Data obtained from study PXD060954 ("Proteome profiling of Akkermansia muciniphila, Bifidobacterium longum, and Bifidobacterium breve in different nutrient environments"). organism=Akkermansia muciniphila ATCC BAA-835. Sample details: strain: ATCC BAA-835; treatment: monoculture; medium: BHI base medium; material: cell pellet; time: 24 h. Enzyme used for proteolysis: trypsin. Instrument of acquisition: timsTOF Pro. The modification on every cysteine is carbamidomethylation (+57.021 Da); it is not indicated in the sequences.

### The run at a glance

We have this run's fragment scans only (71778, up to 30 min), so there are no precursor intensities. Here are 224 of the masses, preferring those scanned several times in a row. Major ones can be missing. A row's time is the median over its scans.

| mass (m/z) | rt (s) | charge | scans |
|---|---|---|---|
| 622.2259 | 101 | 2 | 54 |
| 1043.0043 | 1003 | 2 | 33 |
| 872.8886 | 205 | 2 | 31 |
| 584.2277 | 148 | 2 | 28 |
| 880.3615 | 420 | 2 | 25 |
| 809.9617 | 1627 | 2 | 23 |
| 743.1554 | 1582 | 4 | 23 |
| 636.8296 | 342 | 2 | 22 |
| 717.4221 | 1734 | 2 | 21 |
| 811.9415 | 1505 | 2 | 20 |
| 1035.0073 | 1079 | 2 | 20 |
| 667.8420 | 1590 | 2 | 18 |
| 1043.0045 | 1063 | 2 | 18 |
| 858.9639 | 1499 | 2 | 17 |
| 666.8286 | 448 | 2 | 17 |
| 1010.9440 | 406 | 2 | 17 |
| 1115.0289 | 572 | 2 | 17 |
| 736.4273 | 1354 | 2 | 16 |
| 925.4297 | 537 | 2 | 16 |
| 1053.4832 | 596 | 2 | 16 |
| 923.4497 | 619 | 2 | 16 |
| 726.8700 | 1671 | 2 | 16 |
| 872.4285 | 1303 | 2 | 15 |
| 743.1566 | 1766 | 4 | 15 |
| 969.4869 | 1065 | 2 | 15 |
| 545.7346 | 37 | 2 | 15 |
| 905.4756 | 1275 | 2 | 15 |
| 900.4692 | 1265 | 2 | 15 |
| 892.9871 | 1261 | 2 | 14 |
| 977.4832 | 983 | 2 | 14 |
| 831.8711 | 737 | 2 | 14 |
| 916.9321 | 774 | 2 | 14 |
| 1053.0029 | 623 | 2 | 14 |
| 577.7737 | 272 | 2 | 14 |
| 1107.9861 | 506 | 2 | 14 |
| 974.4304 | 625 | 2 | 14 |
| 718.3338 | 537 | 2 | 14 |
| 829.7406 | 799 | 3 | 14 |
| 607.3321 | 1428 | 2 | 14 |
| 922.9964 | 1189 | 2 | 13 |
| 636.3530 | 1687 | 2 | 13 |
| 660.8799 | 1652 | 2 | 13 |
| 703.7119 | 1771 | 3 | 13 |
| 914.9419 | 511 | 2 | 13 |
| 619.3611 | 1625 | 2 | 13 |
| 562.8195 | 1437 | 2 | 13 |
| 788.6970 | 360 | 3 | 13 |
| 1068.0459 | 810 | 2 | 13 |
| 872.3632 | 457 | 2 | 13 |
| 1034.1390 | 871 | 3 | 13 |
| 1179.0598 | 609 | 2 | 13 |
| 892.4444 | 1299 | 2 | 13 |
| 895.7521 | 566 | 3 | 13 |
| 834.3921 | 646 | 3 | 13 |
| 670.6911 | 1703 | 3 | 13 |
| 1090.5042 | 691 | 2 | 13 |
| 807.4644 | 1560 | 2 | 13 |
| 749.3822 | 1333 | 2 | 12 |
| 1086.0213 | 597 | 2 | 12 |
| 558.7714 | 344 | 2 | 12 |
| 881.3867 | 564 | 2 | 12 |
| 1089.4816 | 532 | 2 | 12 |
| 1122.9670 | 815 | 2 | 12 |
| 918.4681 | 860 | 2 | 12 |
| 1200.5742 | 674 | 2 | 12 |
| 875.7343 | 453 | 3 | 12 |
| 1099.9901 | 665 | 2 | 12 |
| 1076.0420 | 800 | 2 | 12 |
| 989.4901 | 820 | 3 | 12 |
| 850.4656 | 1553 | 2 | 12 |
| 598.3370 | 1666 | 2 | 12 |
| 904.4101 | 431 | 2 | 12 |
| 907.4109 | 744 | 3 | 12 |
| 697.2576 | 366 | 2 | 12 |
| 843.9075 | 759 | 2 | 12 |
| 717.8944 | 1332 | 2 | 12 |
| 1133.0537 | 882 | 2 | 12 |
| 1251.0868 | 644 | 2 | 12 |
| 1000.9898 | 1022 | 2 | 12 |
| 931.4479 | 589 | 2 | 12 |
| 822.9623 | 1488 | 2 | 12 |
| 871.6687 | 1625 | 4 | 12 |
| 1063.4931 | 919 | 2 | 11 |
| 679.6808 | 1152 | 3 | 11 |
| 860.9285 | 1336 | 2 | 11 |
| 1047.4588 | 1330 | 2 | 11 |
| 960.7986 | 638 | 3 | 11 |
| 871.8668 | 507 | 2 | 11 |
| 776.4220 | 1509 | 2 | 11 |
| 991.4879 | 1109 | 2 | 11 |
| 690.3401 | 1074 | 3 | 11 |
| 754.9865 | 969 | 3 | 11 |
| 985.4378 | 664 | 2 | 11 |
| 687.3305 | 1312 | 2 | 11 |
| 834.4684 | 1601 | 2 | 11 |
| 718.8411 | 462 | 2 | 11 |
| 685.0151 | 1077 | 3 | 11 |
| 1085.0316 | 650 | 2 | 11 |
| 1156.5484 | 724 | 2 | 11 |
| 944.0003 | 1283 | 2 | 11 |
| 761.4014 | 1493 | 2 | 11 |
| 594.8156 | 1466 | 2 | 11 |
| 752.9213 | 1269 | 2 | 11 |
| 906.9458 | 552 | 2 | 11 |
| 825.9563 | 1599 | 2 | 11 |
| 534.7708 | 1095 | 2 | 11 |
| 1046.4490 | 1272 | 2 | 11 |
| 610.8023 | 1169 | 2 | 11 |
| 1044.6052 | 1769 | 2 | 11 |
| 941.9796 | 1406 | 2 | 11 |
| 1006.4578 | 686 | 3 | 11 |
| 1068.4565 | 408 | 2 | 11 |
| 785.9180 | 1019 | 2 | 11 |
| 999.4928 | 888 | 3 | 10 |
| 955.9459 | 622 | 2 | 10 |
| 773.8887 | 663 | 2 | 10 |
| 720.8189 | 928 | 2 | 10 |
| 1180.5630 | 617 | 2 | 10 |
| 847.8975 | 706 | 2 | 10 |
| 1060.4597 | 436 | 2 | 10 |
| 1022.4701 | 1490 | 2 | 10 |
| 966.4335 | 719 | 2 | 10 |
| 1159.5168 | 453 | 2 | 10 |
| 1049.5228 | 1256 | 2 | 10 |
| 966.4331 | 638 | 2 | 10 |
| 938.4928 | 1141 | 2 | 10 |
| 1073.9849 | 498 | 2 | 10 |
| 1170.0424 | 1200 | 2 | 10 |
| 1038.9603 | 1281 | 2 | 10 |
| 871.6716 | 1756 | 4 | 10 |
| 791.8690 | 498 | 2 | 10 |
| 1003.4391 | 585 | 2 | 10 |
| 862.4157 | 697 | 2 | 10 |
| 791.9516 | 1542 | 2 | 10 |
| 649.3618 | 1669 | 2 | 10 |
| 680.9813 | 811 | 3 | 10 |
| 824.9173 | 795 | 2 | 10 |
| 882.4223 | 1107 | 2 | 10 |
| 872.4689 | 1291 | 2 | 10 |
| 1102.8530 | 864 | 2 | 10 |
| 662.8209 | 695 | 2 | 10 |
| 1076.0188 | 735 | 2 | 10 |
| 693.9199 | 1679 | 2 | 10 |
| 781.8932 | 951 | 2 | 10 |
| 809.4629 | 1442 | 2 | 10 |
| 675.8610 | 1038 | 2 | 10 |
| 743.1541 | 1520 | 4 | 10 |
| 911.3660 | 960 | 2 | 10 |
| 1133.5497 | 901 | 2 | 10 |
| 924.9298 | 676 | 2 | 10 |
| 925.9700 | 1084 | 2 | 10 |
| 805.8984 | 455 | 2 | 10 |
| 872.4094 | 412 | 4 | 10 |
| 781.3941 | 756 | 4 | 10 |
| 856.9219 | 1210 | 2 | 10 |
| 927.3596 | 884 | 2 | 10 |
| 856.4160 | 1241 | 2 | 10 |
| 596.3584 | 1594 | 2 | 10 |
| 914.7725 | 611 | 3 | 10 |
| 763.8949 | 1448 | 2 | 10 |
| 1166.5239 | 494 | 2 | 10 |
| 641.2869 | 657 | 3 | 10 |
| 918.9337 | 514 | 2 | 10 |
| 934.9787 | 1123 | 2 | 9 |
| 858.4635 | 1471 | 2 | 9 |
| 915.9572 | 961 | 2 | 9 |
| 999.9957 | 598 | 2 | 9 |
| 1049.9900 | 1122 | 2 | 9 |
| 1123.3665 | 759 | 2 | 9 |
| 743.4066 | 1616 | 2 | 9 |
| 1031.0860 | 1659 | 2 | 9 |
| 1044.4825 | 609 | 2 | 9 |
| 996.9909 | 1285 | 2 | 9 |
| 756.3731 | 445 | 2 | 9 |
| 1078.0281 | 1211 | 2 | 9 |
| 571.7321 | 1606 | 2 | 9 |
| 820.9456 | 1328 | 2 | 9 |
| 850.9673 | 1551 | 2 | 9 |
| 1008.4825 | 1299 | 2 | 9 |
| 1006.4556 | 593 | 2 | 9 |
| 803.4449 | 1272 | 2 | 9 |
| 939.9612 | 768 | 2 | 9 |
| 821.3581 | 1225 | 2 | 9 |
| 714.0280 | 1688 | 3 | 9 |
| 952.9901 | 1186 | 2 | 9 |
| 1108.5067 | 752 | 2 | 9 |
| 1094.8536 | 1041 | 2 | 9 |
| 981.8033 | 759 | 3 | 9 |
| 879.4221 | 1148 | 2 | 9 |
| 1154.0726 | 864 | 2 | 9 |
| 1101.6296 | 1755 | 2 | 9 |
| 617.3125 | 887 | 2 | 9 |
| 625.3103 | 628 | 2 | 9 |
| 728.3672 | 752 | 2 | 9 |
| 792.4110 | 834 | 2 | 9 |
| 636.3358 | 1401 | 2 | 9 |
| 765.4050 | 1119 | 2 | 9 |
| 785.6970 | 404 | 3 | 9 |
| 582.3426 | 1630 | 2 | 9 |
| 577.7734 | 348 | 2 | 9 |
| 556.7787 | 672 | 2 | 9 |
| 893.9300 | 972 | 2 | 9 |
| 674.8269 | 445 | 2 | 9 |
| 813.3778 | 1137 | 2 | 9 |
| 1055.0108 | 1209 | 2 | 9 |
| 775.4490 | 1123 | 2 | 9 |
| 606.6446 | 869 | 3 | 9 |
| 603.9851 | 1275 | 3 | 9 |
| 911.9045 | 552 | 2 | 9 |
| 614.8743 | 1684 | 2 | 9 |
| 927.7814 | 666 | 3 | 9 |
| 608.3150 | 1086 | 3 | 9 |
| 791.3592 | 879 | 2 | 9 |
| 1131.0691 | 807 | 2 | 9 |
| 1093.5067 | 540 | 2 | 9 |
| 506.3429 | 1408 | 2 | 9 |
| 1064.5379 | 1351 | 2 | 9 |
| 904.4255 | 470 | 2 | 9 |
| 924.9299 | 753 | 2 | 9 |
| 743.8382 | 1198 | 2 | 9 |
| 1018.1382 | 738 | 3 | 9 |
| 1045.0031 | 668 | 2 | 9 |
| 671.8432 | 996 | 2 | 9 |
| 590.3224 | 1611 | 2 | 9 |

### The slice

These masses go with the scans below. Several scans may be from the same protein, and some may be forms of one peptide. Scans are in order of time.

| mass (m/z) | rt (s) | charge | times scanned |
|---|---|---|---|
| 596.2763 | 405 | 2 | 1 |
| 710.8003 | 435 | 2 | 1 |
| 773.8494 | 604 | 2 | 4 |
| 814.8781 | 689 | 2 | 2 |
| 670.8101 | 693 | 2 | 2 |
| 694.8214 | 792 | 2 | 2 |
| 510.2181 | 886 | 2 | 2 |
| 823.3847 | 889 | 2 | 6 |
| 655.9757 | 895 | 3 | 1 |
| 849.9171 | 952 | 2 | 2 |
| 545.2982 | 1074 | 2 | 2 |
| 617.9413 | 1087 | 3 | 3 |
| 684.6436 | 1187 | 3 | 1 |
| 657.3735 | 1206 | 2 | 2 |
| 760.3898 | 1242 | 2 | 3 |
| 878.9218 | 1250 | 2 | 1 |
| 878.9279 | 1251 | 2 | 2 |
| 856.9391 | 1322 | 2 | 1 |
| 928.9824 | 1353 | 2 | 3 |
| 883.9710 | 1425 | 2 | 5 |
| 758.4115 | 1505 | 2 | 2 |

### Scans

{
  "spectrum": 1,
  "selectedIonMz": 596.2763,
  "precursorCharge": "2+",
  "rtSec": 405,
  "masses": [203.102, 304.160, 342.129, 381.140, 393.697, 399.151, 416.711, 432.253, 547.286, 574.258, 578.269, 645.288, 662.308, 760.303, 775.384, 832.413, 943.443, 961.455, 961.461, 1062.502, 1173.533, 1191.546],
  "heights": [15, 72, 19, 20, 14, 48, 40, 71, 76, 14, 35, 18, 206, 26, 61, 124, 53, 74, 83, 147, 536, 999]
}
Peaks accounted for: 203.102 -> a2, 304.160 -> y2, 342.129 -> b3-H2O, 399.151 -> b4-H2O, 416.711 -> y7²⁺, 432.253 -> y3, 547.286 -> y4, 645.288 -> y5-NH3, 662.308 -> y5, 760.303 -> b7, 775.384 -> y6, 832.413 -> y7, 943.443 -> y8-H2O, 961.461 -> y8, 1062.502 -> y9, 1191.546 -> precursor
Candidates:
1. ETEGLDDKER - near certain, 99%
Source protein: Uncharacterized protein (Amuc_0115, B2ULR6)

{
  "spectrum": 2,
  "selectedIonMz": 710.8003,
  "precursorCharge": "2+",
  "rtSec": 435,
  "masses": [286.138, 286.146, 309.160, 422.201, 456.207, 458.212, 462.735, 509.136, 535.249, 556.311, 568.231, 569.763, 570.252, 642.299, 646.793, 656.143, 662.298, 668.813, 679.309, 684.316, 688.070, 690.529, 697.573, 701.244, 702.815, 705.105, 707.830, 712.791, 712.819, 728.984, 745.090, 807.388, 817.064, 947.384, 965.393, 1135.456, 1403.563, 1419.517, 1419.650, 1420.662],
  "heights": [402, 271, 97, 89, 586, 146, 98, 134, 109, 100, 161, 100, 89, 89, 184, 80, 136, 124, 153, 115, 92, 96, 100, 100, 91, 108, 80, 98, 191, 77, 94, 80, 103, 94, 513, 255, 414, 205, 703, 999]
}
Peaks accounted for: none
Candidates: none found

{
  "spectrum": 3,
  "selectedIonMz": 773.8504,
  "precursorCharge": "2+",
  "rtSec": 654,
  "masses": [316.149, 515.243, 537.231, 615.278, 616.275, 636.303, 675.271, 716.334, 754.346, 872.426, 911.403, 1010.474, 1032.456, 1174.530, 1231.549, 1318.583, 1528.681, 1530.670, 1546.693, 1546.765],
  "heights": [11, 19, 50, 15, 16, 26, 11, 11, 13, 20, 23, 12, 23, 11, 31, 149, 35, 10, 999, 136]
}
Peaks accounted for: 316.149 -> b3, 515.243 -> b6, 537.231 -> y4, 616.275 -> y11²⁺, 636.303 -> y5, 675.271 -> b7, 716.334 -> y13²⁺, 872.426 -> y7, 911.403 -> b9, 1010.474 -> b10, 1032.456 -> y8, 1174.530 -> y10, 1231.549 -> y11, 1318.583 -> y12, 1546.693 -> precursor
Candidates:
1. DISGAACVHVTCEK - near certain, 99%
Source protein: Glycosyl transferase group 1 (Amuc_2089, B2UPM0)

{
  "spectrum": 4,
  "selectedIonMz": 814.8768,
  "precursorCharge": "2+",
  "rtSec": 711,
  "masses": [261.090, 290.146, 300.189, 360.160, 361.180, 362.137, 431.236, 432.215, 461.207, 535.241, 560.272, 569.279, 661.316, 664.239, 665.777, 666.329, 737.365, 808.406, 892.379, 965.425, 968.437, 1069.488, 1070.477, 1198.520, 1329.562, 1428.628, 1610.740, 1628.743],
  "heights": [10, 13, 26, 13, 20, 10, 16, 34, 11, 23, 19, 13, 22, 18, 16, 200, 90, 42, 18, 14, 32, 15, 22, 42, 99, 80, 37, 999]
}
Peaks accounted for: 261.090 -> internal ME, 290.146 -> y2, 300.189 -> b3, 361.180 -> y3, 362.137 -> internal MET, 431.236 -> b4, 432.215 -> y4, 461.207 -> internal VMET, 535.241 -> y10²⁺, 560.272 -> b5, 569.279 -> y5, 661.316 -> b6, 666.329 -> y6, 737.365 -> y7, 808.406 -> y8, 892.379 -> b8, 968.437 -> y9, 1069.488 -> y10, 1198.520 -> y11, 1329.562 -> y12, 1428.628 -> y13, 1628.743 -> precursor
Candidates:
1. SLVMETCAAPHAADR - near certain, 99%
Source protein: Glycosyl transferase group 1 (Amuc_2089, B2UPM0)

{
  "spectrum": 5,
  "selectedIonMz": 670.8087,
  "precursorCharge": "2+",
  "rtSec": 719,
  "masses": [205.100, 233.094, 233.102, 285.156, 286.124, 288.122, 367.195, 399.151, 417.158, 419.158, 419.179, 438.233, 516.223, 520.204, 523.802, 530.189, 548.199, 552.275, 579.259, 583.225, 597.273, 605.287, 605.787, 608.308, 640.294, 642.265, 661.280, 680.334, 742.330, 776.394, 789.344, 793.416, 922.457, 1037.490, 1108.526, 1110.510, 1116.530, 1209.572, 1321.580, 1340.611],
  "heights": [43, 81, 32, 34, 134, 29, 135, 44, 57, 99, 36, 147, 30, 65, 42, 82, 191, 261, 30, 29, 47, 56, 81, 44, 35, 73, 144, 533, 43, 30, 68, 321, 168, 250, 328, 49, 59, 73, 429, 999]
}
Peaks accounted for: 205.100 -> a2, 233.094 -> b2, 286.124 -> b3-H2O, 367.195 -> y3, 417.158 -> internal TADE, 419.158 -> b4, 438.233 -> y4, 520.204 -> a5, 530.189 -> b5-H2O, 548.199 -> b5, 552.275 -> y5, 605.287 -> y11²⁺, 605.787 -> y11²⁺ 13C, 661.280 -> b6, 680.334 -> y6, 776.394 -> y7-NH3, 789.344 -> b7, 793.416 -> y7, 922.457 -> y8, 1037.490 -> y9, 1108.526 -> y10, 1209.572 -> y11, 1340.611 -> precursor
Candidates:
1. MTADEIQNAYGK - near certain, 99%
Source protein: Uncharacterized protein (Amuc_0115, B2ULR6)

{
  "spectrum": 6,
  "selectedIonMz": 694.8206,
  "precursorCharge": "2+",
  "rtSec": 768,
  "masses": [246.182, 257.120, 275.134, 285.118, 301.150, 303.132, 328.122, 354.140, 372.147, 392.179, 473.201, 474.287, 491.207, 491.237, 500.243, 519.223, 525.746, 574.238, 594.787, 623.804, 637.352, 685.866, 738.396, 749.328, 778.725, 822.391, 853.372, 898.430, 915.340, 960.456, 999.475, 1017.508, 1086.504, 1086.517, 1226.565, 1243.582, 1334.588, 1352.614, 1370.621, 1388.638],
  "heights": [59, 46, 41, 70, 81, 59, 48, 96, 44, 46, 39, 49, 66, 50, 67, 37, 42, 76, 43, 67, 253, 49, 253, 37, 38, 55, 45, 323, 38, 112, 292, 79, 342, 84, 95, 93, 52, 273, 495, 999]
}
Peaks accounted for: 246.182 -> y2, 275.134 -> a4, 285.118 -> b4-H2O, 303.132 -> b4, 372.147 -> b5-H2O, 392.179 -> internal YDL, 473.201 -> b6-H2O, 474.287 -> y4, 491.207 -> b6, 491.237 -> y8-H2O²⁺, 500.243 -> y8²⁺, 637.352 -> y5, 738.396 -> y6, 898.430 -> y7, 915.340 -> b9, 999.475 -> y8, 1086.517 -> y9, 1226.565 -> y11-H2O, 1388.638 -> precursor
Candidates:
1. SGGTSTCTYDLVK - near certain, 99%
Source protein: Glycosyl transferase group 1 (Amuc_2089, B2UPM0)

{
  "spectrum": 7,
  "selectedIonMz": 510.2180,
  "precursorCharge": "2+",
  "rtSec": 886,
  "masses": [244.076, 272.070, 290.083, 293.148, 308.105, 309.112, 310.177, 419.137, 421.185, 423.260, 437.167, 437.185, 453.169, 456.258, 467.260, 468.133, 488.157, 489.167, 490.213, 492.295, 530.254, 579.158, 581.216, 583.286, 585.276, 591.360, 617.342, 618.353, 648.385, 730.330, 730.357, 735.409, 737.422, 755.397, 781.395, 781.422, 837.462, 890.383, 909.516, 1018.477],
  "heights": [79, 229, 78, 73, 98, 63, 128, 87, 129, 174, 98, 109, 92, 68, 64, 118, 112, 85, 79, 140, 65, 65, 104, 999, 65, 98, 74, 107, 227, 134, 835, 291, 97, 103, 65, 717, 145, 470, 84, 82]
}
Peaks accounted for: 272.070 -> b2-H2O, 290.083 -> b2, 293.148 -> y2-NH3, 308.105 -> internal CF, 310.177 -> y2, 419.137 -> b3-H2O, 423.260 -> y3, 437.185 -> y6-NH3²⁺, 468.133 -> internal CFC, 579.158 -> b4-H2O, 581.216 -> internal CFCL, 583.286 -> y4, 730.357 -> y5, 890.383 -> y6
Candidates:
1. ECFCLYK - near certain, 99%
Source protein: Hydrogenase (NiFe) small subunit HydA (Amuc_2128, B2UPQ9)

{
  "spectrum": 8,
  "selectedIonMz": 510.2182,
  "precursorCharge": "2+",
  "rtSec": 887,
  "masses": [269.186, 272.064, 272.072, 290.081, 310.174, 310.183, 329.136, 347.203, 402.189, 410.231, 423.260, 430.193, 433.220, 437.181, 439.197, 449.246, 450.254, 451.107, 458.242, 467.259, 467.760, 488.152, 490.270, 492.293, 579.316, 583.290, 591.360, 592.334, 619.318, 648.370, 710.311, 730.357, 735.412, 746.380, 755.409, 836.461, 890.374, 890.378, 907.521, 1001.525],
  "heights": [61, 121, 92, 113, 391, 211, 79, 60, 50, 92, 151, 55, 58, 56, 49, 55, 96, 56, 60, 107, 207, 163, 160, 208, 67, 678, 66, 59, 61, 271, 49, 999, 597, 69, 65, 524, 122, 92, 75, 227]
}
The same precursor as scan 7 and at about the same time. Shared peaks include that scan's b2, y2, y3, y4, y5 and y6.
Peaks accounted for: 272.072 -> b2-H2O, 290.081 -> b2, 310.174 -> y2, 423.260 -> y3, 437.181 -> y6-NH3²⁺, 583.290 -> y4, 730.357 -> y5, 890.378 -> y6
Candidates:
1. ECFCLYK - near certain, 99%
Source protein: Hydrogenase (NiFe) small subunit HydA (Amuc_2128, B2UPQ9)

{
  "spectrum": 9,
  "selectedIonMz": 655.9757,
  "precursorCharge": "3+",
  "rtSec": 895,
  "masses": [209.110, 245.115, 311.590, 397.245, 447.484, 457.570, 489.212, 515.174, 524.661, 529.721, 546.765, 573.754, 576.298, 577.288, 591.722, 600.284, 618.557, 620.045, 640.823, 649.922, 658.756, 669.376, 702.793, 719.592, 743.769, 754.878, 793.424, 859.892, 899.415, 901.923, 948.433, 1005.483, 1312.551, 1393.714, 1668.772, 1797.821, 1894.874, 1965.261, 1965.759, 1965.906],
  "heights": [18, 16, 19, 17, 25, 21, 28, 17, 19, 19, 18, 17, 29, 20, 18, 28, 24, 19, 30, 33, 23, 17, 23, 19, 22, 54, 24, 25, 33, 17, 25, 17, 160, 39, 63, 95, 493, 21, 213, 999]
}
Peaks accounted for: 576.298 -> y10²⁺, 640.823 -> y11²⁺, 754.878 -> y13²⁺, 899.415 -> y15²⁺, 1393.714 -> y12, 1668.772 -> y14, 1797.821 -> y15, 1894.874 -> y16, 1965.906 -> precursor
Candidates:
1. APECDLESRPLMAYGTR - very likely, 90%
Source protein: Hydrogenase (NiFe) small subunit HydA (Amuc_2128, B2UPQ9)

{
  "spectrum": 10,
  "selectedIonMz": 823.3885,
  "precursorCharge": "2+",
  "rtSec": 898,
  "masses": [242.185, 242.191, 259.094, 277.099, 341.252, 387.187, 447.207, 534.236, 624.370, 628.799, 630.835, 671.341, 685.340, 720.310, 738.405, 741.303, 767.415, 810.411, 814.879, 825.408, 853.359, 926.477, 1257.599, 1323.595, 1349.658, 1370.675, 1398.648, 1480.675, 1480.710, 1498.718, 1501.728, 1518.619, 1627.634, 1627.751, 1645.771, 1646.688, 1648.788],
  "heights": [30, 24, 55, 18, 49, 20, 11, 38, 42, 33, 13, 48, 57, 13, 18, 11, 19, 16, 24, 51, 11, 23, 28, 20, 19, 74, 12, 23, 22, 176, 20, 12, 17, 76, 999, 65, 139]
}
Peaks accounted for: 242.185 -> b2, 259.094 -> y2-H2O, 277.099 -> y2, 341.252 -> b3, 387.187 -> internal ESGL, 447.207 -> y4, 534.236 -> y5, 624.370 -> b6, 628.799 -> b14²⁺, 685.340 -> b15²⁺, 720.310 -> y7, 738.405 -> b8, 814.879 -> precursor-NH3²⁺, 926.477 -> b10, 1480.710 -> b16-H2O, 1498.718 -> b16, 1645.771 -> precursor
Candidates:
1. LKVPGEGGGMGESGLEE - near certain, 99%
Source protein: Uncharacterized protein (Amuc_0115, B2ULR6)

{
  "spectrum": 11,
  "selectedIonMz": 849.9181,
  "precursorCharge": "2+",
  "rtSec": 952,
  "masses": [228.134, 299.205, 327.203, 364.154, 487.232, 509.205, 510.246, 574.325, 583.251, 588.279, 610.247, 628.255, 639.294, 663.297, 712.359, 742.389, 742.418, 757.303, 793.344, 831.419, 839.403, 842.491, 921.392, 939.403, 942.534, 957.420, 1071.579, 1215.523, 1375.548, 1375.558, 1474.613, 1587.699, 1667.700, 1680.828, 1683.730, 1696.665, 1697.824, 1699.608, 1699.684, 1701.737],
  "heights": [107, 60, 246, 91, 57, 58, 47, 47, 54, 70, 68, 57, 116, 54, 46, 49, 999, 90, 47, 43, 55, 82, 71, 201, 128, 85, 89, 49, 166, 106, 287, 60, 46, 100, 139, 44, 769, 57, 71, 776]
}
Peaks accounted for: 364.154 -> b3, 509.205 -> b4-H2O, 574.325 -> y6, 610.247 -> b5-H2O, 628.255 -> b5, 742.418 -> y8, 757.303 -> b6, 939.403 -> b8-H2O, 942.534 -> y10, 957.420 -> b8, 1071.579 -> y11
Candidates:
1. FESYTETVPAAGASLR - very likely, 90%
Source protein: Sulfatase-modifying factor enzyme-like domain-containing protein (Amuc_0993, B2UQT6)

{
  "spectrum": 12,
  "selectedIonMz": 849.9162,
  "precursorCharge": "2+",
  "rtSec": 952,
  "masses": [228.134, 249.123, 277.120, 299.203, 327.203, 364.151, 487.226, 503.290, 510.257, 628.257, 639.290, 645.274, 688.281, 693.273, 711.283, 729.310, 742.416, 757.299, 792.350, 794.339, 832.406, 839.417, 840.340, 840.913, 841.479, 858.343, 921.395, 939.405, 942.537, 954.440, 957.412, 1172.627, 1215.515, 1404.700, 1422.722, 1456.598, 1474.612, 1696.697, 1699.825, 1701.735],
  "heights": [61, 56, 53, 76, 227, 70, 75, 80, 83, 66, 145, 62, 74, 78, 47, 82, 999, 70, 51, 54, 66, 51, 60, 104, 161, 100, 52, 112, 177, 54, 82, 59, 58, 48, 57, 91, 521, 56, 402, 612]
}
The same precursor as scan 11 and at about the same time. Shared peaks include scan 11's b3, b5, b6, b8, y8 and y10.
Peaks accounted for: 249.123 -> a2, 277.120 -> b2, 364.151 -> b3, 503.290 -> y5, 628.257 -> b5, 742.416 -> y8, 757.299 -> b6, 840.340 -> b7-H2O, 840.913 -> precursor-H2O²⁺, 841.479 -> y9, 858.343 -> b7, 939.405 -> b8-H2O, 942.537 -> y10, 957.412 -> b8, 1172.627 -> y12, 1404.700 -> y14-H2O, 1422.722 -> y14
Candidates:
1. FESYTETVPAAGASLR - near certain, 99%
Source protein: Sulfatase-modifying factor enzyme-like domain-containing protein (Amuc_0993, B2UQT6)

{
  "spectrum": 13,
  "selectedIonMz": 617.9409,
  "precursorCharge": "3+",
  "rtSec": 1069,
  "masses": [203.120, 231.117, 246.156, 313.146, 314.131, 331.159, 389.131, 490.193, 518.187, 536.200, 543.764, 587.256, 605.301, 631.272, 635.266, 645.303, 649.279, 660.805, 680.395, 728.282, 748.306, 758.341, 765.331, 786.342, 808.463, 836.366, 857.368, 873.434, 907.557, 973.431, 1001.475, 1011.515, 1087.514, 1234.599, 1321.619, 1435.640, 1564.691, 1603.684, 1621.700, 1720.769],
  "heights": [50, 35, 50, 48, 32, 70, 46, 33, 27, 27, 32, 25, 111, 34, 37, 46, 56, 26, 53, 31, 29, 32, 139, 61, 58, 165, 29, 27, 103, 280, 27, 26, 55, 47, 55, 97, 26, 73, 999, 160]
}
Peaks accounted for: 203.120 -> a2, 231.117 -> b2, 246.156 -> y2, 389.131 -> internal GEDS, 543.764 -> y9²⁺, 605.301 -> y5, 660.805 -> y11²⁺, 748.306 -> b7-H2O, 765.331 -> y6, 836.366 -> y7, 973.431 -> y8, 1435.640 -> y12, 1564.691 -> y13, 1603.684 -> y14-H2O, 1621.700 -> y14, 1720.769 -> y15
Candidates:
1. MVGEDSFIHACPFDAR - near certain, 99%
Source protein: Glycosyl transferase group 1 (Amuc_2089, B2UPM0)

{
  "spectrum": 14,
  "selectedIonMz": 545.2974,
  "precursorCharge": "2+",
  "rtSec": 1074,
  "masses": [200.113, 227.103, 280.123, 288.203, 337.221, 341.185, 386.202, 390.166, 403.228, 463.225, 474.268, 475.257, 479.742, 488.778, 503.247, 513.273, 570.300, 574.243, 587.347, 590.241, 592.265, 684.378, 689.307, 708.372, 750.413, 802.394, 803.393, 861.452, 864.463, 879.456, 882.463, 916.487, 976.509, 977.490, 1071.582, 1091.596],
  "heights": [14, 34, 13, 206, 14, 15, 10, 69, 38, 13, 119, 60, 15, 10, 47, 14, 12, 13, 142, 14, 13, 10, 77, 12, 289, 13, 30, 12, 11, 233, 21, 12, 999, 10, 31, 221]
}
Peaks accounted for: 227.103 -> internal PE, 288.203 -> y2, 386.202 -> y3-NH3, 390.166 -> internal PEY, 403.228 -> y3, 474.268 -> y4, 475.257 -> a4, 503.247 -> b4, 587.347 -> y5, 750.413 -> y6, 802.394 -> b7, 861.452 -> y7-H2O, 879.456 -> y7, 976.509 -> y8
Candidates:
1. IPEYLADIR - near certain, 99%
Source protein: Glycosyl transferase group 1 (Amuc_2089, B2UPM0)

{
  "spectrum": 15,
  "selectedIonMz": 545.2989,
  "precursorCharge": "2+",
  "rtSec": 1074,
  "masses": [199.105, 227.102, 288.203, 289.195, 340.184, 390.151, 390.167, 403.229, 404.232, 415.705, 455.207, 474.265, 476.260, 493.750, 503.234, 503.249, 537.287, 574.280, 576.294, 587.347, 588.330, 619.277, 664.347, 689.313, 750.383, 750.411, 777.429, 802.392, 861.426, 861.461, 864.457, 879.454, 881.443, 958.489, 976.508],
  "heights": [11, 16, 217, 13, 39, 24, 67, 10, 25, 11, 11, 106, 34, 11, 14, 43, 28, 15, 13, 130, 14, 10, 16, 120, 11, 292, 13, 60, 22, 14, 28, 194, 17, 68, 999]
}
The same precursor as scan 14 and at about the same time. Recurring here: that scan's b7, y2, y3, y4, y5, y6, y7 and y8.
Peaks accounted for: 227.102 -> internal PE, 288.203 -> y2, 340.184 -> b3, 390.167 -> internal PEY, 403.229 -> y3, 474.265 -> y4, 503.249 -> b4, 587.347 -> y5, 689.313 -> internal PEYLAD, 750.411 -> y6, 802.392 -> b7, 879.454 -> y7, 958.489 -> y8-H2O, 976.508 -> y8
Candidates:
1. IPEYLADIR - near certain, 99%
Source protein: Glycosyl transferase group 1 (Amuc_2089, B2UPM0)

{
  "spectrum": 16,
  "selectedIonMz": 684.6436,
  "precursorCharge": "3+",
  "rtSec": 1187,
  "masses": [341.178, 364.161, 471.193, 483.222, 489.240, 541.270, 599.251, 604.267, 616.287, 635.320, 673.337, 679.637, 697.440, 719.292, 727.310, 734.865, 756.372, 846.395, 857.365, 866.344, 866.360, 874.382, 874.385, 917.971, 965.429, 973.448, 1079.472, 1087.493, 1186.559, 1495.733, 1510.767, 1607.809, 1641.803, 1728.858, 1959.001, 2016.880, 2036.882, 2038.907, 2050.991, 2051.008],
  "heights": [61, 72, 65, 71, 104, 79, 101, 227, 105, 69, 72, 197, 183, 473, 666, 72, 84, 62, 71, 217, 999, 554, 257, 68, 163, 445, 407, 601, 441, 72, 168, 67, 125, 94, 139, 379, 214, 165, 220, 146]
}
Peaks accounted for: 364.161 -> b7²⁺, 471.193 -> b4, 483.222 -> y8²⁺, 489.240 -> y4, 599.251 -> b6, 604.267 -> y5, 719.292 -> y6, 727.310 -> b7, 866.360 -> y7, 874.385 -> b8, 965.429 -> y8, 973.448 -> b9, 1079.472 -> y9, 1087.493 -> b10, 1186.559 -> b11
Candidates:
1. AHFDAGQFVNVFDDENAR - near certain, 99%
Source protein: Hydrogenase (NiFe) small subunit HydA (Amuc_2128, B2UPQ9)

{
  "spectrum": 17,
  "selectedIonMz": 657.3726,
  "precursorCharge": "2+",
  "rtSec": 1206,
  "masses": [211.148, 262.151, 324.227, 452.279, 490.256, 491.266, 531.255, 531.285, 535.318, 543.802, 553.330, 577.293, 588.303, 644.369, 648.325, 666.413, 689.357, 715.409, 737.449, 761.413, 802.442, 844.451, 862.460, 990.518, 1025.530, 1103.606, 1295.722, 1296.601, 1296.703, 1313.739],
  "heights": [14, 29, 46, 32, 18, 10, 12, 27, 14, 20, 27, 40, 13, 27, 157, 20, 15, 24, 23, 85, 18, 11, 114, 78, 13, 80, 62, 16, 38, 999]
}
Peaks accounted for: 211.148 -> b2, 262.151 -> y2, 324.227 -> b3, 452.279 -> b4, 490.256 -> y4, 535.318 -> b5-H2O, 543.802 -> y10-NH3²⁺, 553.330 -> b5, 577.293 -> y5, 648.325 -> y6, 666.413 -> b6, 737.449 -> b7, 761.413 -> y7, 844.451 -> y8-H2O, 862.460 -> y8, 990.518 -> y9, 1103.606 -> y10, 1313.739 -> precursor
Candidates:
1. PILQTIASLDSR - near certain, 99%
Source protein: Glycosyl transferase group 1 (Amuc_2089, B2UPM0)

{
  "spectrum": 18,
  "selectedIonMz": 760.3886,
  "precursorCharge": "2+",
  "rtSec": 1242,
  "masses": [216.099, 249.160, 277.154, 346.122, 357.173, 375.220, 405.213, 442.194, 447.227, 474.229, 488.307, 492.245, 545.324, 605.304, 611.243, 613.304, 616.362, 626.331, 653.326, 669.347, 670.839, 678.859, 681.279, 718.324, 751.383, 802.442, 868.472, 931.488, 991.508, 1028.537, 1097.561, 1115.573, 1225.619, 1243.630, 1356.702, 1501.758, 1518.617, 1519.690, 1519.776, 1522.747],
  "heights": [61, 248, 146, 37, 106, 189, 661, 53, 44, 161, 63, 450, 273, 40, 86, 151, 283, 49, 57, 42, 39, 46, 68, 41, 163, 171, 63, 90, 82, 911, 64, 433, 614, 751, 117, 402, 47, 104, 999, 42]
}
Peaks accounted for: 216.099 -> internal QS, 249.160 -> a2, 277.154 -> b2, 375.220 -> y3, 405.213 -> b3, 442.194 -> internal QSPE, 474.229 -> b4-H2O, 488.307 -> y4, 492.245 -> b4, 545.324 -> y5, 613.304 -> y11-H2O²⁺, 616.362 -> y6, 678.859 -> y12²⁺, 751.383 -> precursor-H2O²⁺, 802.442 -> y7, 931.488 -> y8, 1028.537 -> y9, 1097.561 -> y10-H2O, 1115.573 -> y10, 1225.619 -> y11-H2O, 1243.630 -> y11, 1356.702 -> y12, 1519.776 -> precursor
Candidates:
1. YIQSPEWAGILDK - near certain, 99%
Source protein: Uncharacterized protein (Amuc_0115, B2ULR6)

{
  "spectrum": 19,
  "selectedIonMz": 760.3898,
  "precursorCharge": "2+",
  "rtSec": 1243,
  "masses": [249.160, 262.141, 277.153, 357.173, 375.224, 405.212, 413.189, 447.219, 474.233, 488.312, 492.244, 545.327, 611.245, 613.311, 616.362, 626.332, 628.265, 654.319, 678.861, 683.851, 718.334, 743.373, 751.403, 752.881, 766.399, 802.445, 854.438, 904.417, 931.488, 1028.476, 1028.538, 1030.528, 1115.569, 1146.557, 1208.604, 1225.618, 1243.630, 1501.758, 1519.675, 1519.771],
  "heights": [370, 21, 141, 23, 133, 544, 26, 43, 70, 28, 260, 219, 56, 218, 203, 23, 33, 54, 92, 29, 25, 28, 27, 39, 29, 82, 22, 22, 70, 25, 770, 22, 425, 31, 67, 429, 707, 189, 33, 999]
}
The same precursor as scan 18 and at about the same time. The peaks in common include scan 18's y5, y6, y7, y8, y9, y10, y11 and y12²⁺.
Peaks accounted for: 249.160 -> a2, 262.141 -> y2, 277.153 -> b2, 375.224 -> y3, 405.212 -> b3, 474.233 -> b4-H2O, 488.312 -> y4, 492.244 -> b4, 545.327 -> y5, 613.311 -> y11-H2O²⁺, 616.362 -> y6, 654.319 -> internal PEWAGI, 678.861 -> y12²⁺, 718.334 -> b6, 802.445 -> y7, 904.417 -> b7, 931.488 -> y8, 1028.538 -> y9, 1115.569 -> y10, 1225.618 -> y11-H2O, 1243.630 -> y11, 1519.771 -> precursor
Candidates:
1. YIQSPEWAGILDK - near certain, 99%
Source protein: Uncharacterized protein (Amuc_0115, B2ULR6)

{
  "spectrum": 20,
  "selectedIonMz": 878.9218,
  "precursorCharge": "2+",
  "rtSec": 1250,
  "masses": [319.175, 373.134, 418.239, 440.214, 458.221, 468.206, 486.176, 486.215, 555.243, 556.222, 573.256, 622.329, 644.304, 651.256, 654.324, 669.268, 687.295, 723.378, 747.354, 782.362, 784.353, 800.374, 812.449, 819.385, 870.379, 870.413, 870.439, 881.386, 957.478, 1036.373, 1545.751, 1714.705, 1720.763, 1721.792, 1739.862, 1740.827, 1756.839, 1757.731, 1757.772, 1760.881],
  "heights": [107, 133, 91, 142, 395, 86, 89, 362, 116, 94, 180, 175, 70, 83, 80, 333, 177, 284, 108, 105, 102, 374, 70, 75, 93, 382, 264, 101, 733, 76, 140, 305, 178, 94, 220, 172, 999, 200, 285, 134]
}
Peaks accounted for: 319.175 -> y3, 373.134 -> b3, 418.239 -> y4, 458.221 -> a4, 468.206 -> b4-H2O, 486.215 -> b4, 555.243 -> b5-H2O, 556.222 -> b5-NH3, 573.256 -> b5, 622.329 -> y6, 687.295 -> b6, 723.378 -> y7, 782.362 -> b7-H2O, 800.374 -> b7, 870.379 -> b8-NH3, 870.413 -> precursor-NH3²⁺, 870.439 -> y8, 957.478 -> y9, 1756.839 -> precursor
Candidates:
1. EENISNISFTGFVSGR - very likely, 90%
Source protein: Glycosyl transferase group 1 (Amuc_2089, B2UPM0)

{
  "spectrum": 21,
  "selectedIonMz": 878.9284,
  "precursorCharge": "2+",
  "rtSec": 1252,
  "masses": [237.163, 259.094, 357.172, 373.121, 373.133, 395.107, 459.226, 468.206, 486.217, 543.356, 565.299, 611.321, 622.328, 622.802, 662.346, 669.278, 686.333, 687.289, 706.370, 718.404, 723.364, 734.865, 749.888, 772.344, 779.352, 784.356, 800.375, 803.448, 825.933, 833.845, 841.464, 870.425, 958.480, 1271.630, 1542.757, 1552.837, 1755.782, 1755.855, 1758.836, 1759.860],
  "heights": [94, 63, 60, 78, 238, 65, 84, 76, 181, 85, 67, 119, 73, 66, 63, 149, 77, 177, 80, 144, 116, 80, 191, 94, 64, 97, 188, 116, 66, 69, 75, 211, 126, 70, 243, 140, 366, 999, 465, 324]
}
The same precursor as scan 20 and at about the same time. Shared peaks include scan 20's b3, b4, b6, b7 and y6.
Peaks accounted for: 259.094 -> b2, 357.172 -> internal ENI, 373.133 -> b3, 468.206 -> b4-H2O, 486.217 -> b4, 565.299 -> y5, 622.328 -> y6, 669.278 -> b6-H2O, 687.289 -> b6, 749.888 -> y14²⁺, 800.375 -> b7, 1271.630 -> y12
Candidates:
1. EENISNISFTGFVSGR - very likely, 90%
Source protein: Glycosyl transferase group 1 (Amuc_2089, B2UPM0)

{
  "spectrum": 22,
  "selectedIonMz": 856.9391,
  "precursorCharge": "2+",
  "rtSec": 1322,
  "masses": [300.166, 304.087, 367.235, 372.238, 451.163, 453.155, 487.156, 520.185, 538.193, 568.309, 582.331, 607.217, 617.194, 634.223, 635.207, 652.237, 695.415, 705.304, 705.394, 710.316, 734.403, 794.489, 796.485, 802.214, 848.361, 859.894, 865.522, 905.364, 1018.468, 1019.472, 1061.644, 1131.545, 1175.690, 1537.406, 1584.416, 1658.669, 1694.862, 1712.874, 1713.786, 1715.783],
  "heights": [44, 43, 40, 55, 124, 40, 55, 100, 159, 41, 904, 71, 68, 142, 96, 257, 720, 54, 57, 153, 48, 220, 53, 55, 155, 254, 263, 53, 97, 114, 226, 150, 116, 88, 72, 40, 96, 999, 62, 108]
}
Peaks accounted for: 367.235 -> internal PVAV, 451.163 -> b4, 520.185 -> b5-H2O, 538.193 -> b5, 582.331 -> y5, 634.223 -> b6-H2O, 635.207 -> b6-NH3, 652.237 -> b6, 695.415 -> y6, 705.394 -> y13²⁺, 794.489 -> y7, 848.361 -> b8, 865.522 -> y8, 1018.468 -> b10, 1019.472 -> b10 13C, 1061.644 -> y10, 1131.545 -> b11, 1175.690 -> y11, 1712.874 -> precursor
Candidates:
1. DMGFSNPVAVIPNPVR - near certain, 99%
Source protein: Glycosyl transferase group 1 (Amuc_2089, B2UPM0)

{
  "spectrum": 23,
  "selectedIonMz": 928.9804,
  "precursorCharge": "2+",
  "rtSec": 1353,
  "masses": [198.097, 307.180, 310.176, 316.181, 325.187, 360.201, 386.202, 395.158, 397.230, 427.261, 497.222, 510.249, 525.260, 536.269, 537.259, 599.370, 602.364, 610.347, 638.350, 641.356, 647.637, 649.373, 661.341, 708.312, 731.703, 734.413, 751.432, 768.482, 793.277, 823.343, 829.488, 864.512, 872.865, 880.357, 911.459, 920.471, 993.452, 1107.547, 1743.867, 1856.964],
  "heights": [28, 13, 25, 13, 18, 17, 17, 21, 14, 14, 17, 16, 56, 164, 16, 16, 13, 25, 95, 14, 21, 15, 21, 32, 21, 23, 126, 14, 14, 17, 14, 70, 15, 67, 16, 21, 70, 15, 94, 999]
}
Peaks accounted for: 307.180 -> b3-H2O, 310.176 -> y2, 325.187 -> b3, 497.222 -> y9²⁺, 525.260 -> b5, 536.269 -> y4, 638.350 -> b6, 708.312 -> y6, 734.413 -> b7-NH3, 751.432 -> b7, 823.343 -> y7, 864.512 -> b8, 880.357 -> y8, 920.471 -> precursor-NH3²⁺, 993.452 -> y9, 1743.867 -> y16, 1856.964 -> precursor
Candidates:
1. LPNAELLLIGDGDPEYK - near certain, 99%
Source protein: Glycosyl transferase group 1 (Amuc_2089, B2UPM0)

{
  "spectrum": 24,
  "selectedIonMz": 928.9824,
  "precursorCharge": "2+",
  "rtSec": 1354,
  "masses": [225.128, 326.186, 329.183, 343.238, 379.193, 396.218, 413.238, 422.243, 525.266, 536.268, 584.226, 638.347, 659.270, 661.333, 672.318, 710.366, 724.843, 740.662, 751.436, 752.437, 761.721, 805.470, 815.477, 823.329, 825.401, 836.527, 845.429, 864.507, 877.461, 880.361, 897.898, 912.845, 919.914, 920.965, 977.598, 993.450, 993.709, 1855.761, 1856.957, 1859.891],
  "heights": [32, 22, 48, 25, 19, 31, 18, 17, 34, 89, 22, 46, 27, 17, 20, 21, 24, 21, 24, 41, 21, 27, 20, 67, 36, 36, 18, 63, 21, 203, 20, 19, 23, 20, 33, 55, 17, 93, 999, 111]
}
The same precursor as scan 23 and at about the same time. Recurring here: that scan's b5, b6, b7, b8, y4, y7, y8 and y9.
Peaks accounted for: 379.193 -> b4-NH3, 396.218 -> b4, 525.266 -> b5, 536.268 -> y4, 638.347 -> b6, 751.436 -> b7, 823.329 -> y7, 864.507 -> b8, 880.361 -> y8, 977.598 -> b9, 993.450 -> y9, 1856.957 -> precursor
Candidates:
1. LPNAELLLIGDGDPEYK - very likely, 90%
Source protein: Glycosyl transferase group 1 (Amuc_2089, B2UPM0)

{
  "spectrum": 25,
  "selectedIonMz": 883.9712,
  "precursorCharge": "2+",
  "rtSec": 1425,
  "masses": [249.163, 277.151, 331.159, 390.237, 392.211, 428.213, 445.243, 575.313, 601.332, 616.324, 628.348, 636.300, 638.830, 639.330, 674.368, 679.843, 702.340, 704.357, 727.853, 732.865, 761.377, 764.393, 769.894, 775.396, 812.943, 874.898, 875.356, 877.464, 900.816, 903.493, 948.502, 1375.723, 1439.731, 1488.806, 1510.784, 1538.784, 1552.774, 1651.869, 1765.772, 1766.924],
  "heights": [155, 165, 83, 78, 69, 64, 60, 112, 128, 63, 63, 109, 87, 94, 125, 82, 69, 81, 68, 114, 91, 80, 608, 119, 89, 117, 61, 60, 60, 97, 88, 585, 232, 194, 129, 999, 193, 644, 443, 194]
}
Peaks accounted for: 277.151 -> b2, 390.237 -> b3, 392.211 -> y3, 428.213 -> internal LGQE, 575.313 -> b5, 636.300 -> internal PEFVY, 638.830 -> b11²⁺, 639.330 -> b11²⁺ 13C, 679.843 -> b12-NH3²⁺, 704.357 -> b6, 761.377 -> b13-NH3²⁺, 769.894 -> b13²⁺, 775.396 -> b7, 903.493 -> b8, 1375.723 -> b12, 1510.784 -> a13, 1538.784 -> b13, 1651.869 -> b14, 1766.924 -> precursor
Candidates:
1. YLLGQEAKPEFVYLP - near certain, 99%
Source protein: Glycosyl transferase group 1 (Amuc_2089, B2UPM0)

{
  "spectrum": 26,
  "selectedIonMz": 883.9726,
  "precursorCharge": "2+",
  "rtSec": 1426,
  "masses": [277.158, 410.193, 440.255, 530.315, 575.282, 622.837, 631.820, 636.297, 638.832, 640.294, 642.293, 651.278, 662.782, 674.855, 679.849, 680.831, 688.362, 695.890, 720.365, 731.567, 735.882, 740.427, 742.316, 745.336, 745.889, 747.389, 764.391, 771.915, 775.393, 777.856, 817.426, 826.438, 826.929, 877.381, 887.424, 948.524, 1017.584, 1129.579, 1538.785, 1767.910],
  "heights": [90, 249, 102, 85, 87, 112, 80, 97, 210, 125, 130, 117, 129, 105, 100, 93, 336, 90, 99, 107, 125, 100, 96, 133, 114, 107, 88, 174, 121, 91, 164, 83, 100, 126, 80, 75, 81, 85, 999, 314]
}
Same precursor as scan 25 and at about the same time. The peaks in common include that scan's b2, b7, b11²⁺ and b13.
Peaks accounted for: 277.158 -> b2, 636.297 -> internal PEFVY, 638.832 -> b11²⁺, 679.849 -> b12-NH3²⁺, 680.831 -> y12-NH3²⁺, 688.362 -> b12²⁺, 745.889 -> y13²⁺, 775.393 -> b7, 817.426 -> b14-H2O²⁺, 826.438 -> b14²⁺, 1129.579 -> b10, 1538.785 -> b13
Candidates:
1. YLLGQEAKPEFVYLP - near certain, 99%
Source protein: Glycosyl transferase group 1 (Amuc_2089, B2UPM0)

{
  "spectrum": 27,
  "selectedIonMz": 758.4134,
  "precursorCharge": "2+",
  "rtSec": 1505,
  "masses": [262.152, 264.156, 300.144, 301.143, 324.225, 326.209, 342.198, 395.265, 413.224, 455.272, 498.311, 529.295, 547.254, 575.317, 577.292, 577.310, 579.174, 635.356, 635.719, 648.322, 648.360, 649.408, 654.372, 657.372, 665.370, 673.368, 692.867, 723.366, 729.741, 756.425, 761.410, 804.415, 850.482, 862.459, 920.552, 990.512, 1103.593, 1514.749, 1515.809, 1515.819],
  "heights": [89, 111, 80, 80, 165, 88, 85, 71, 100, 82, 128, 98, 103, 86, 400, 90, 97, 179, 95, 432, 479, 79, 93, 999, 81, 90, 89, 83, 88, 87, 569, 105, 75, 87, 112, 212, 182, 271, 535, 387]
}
Against scan 17, the neutral mass is about 202.08 Da heavier. Shared peaks include scan 17's y2, y5, y6, y7, y8, y9 and y10. Shifted by that mass: that scan's b2 to 413.224 (b4 here), b4 to 654.372 (b6 here).
Peaks accounted for: 262.152 -> y2, 324.225 -> internal PIL, 395.265 -> internal APIL, 413.224 -> b4, 577.292 -> y5, 648.322 -> y6, 648.360 -> y12-H2O²⁺, 654.372 -> b6, 657.372 -> y12²⁺, 761.410 -> y7, 850.482 -> b8-H2O, 862.459 -> y8, 990.512 -> y9, 1103.593 -> y10, 1515.809 -> precursor
Candidates:
1. MAPILQTIASLDSR - near certain, 99%
Source protein: Glycosyl transferase group 1 (Amuc_2089, B2UPM0)

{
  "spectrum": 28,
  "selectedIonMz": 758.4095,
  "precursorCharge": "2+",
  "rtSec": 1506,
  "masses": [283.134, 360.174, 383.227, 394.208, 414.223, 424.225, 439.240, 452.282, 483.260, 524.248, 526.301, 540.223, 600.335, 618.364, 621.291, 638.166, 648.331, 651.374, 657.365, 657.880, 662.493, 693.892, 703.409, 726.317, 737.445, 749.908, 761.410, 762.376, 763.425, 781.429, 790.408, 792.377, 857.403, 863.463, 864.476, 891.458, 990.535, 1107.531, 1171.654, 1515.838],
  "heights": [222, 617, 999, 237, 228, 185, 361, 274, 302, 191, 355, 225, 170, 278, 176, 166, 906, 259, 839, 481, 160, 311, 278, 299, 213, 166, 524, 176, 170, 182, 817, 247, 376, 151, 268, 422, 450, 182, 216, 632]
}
Same precursor as scan 27 and at about the same time. Recurring here: scan 27's y6, y7 and y12²⁺.
Peaks accounted for: 452.282 -> internal PILQ, 526.301 -> b5, 600.335 -> y11-NH3²⁺, 648.331 -> y6, 657.365 -> y12²⁺, 749.908 -> precursor-NH3²⁺, 761.410 -> y7, 990.535 -> y9
Candidates:
1. MAPILQTIASLDSR - very likely, 90%
Source protein: Glycosyl transferase group 1 (Amuc_2089, B2UPM0)

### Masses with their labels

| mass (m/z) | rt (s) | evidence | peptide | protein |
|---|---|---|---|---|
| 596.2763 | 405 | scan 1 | ETEGLDDKER | Uncharacterized protein (B2ULR6) |
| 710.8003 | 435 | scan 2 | unknown | - |
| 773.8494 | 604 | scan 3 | DISGAACVHVTCEK | Glycosyl transferase group 1 (B2UPM0) |
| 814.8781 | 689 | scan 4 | SLVMETCAAPHAADR | Glycosyl transferase group 1 (B2UPM0) |
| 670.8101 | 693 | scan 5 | MTADEIQNAYGK | Uncharacterized protein (B2ULR6) |
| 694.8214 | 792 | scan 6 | SGGTSTCTYDLVK | Glycosyl transferase group 1 (B2UPM0) |
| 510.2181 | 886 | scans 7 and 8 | ECFCLYK | Hydrogenase (NiFe) small subunit HydA (B2UPQ9) |
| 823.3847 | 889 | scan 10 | LKVPGEGGGMGESGLEE | Uncharacterized protein (B2ULR6) |
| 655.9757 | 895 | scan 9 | APECDLESRPLMAYGTR | Hydrogenase (NiFe) small subunit HydA (B2UPQ9) |
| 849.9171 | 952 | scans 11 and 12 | FESYTETVPAAGASLR | Sulfatase-modifying factor enzyme-like domain-containing protein (B2UQT6) |
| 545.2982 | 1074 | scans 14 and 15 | IPEYLADIR | Glycosyl transferase group 1 (B2UPM0) |
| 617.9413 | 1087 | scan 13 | MVGEDSFIHACPFDAR | Glycosyl transferase group 1 (B2UPM0) |
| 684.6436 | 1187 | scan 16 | AHFDAGQFVNVFDDENAR | Hydrogenase (NiFe) small subunit HydA (B2UPQ9) |
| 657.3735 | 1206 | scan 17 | PILQTIASLDSR | Glycosyl transferase group 1 (B2UPM0) |
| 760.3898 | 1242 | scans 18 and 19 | YIQSPEWAGILDK | Uncharacterized protein (B2ULR6) |
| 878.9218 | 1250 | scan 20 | EENISNISFTGFVSGR | Glycosyl transferase group 1 (B2UPM0) |
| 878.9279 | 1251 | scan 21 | EENISNISFTGFVSGR | Glycosyl transferase group 1 (B2UPM0) |
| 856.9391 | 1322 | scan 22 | DMGFSNPVAVIPNPVR | Glycosyl transferase group 1 (B2UPM0) |
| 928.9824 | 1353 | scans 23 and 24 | LPNAELLLIGDGDPEYK | Glycosyl transferase group 1 (B2UPM0) |
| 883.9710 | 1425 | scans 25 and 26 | YLLGQEAKPEFVYLP | Glycosyl transferase group 1 (B2UPM0) |
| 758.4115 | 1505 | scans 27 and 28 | MAPILQTIASLDSR | Glycosyl transferase group 1 (B2UPM0) |

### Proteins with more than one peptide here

- Scans 1, 5, 10, 18 and 19: 4 peptides of Uncharacterized protein (Amuc_0115, B2ULR6). These scans cover residues 66-78, 106-117, 149-158 and 174-190 of its 190 residues.
- Scans 3, 4, 6, 13, 14, 15, 17, 20, 21, 22, 23, 24, 25, 26, 27 and 28: 11 peptides of Glycosyl transferase group 1 (Amuc_2089, B2UPM0). These scans cover residues 1-27, 50-65, 141-154, 161-185, 218-234, 243-258, 344-358 and 365-379 of its 379 residues.
- Scans 7, 8, 9 and 16: 3 peptides of Hydrogenase (NiFe) small subunit HydA (Amuc_2128, B2UPQ9). These scans cover residues 232-248 and 257-281 of its 398 residues.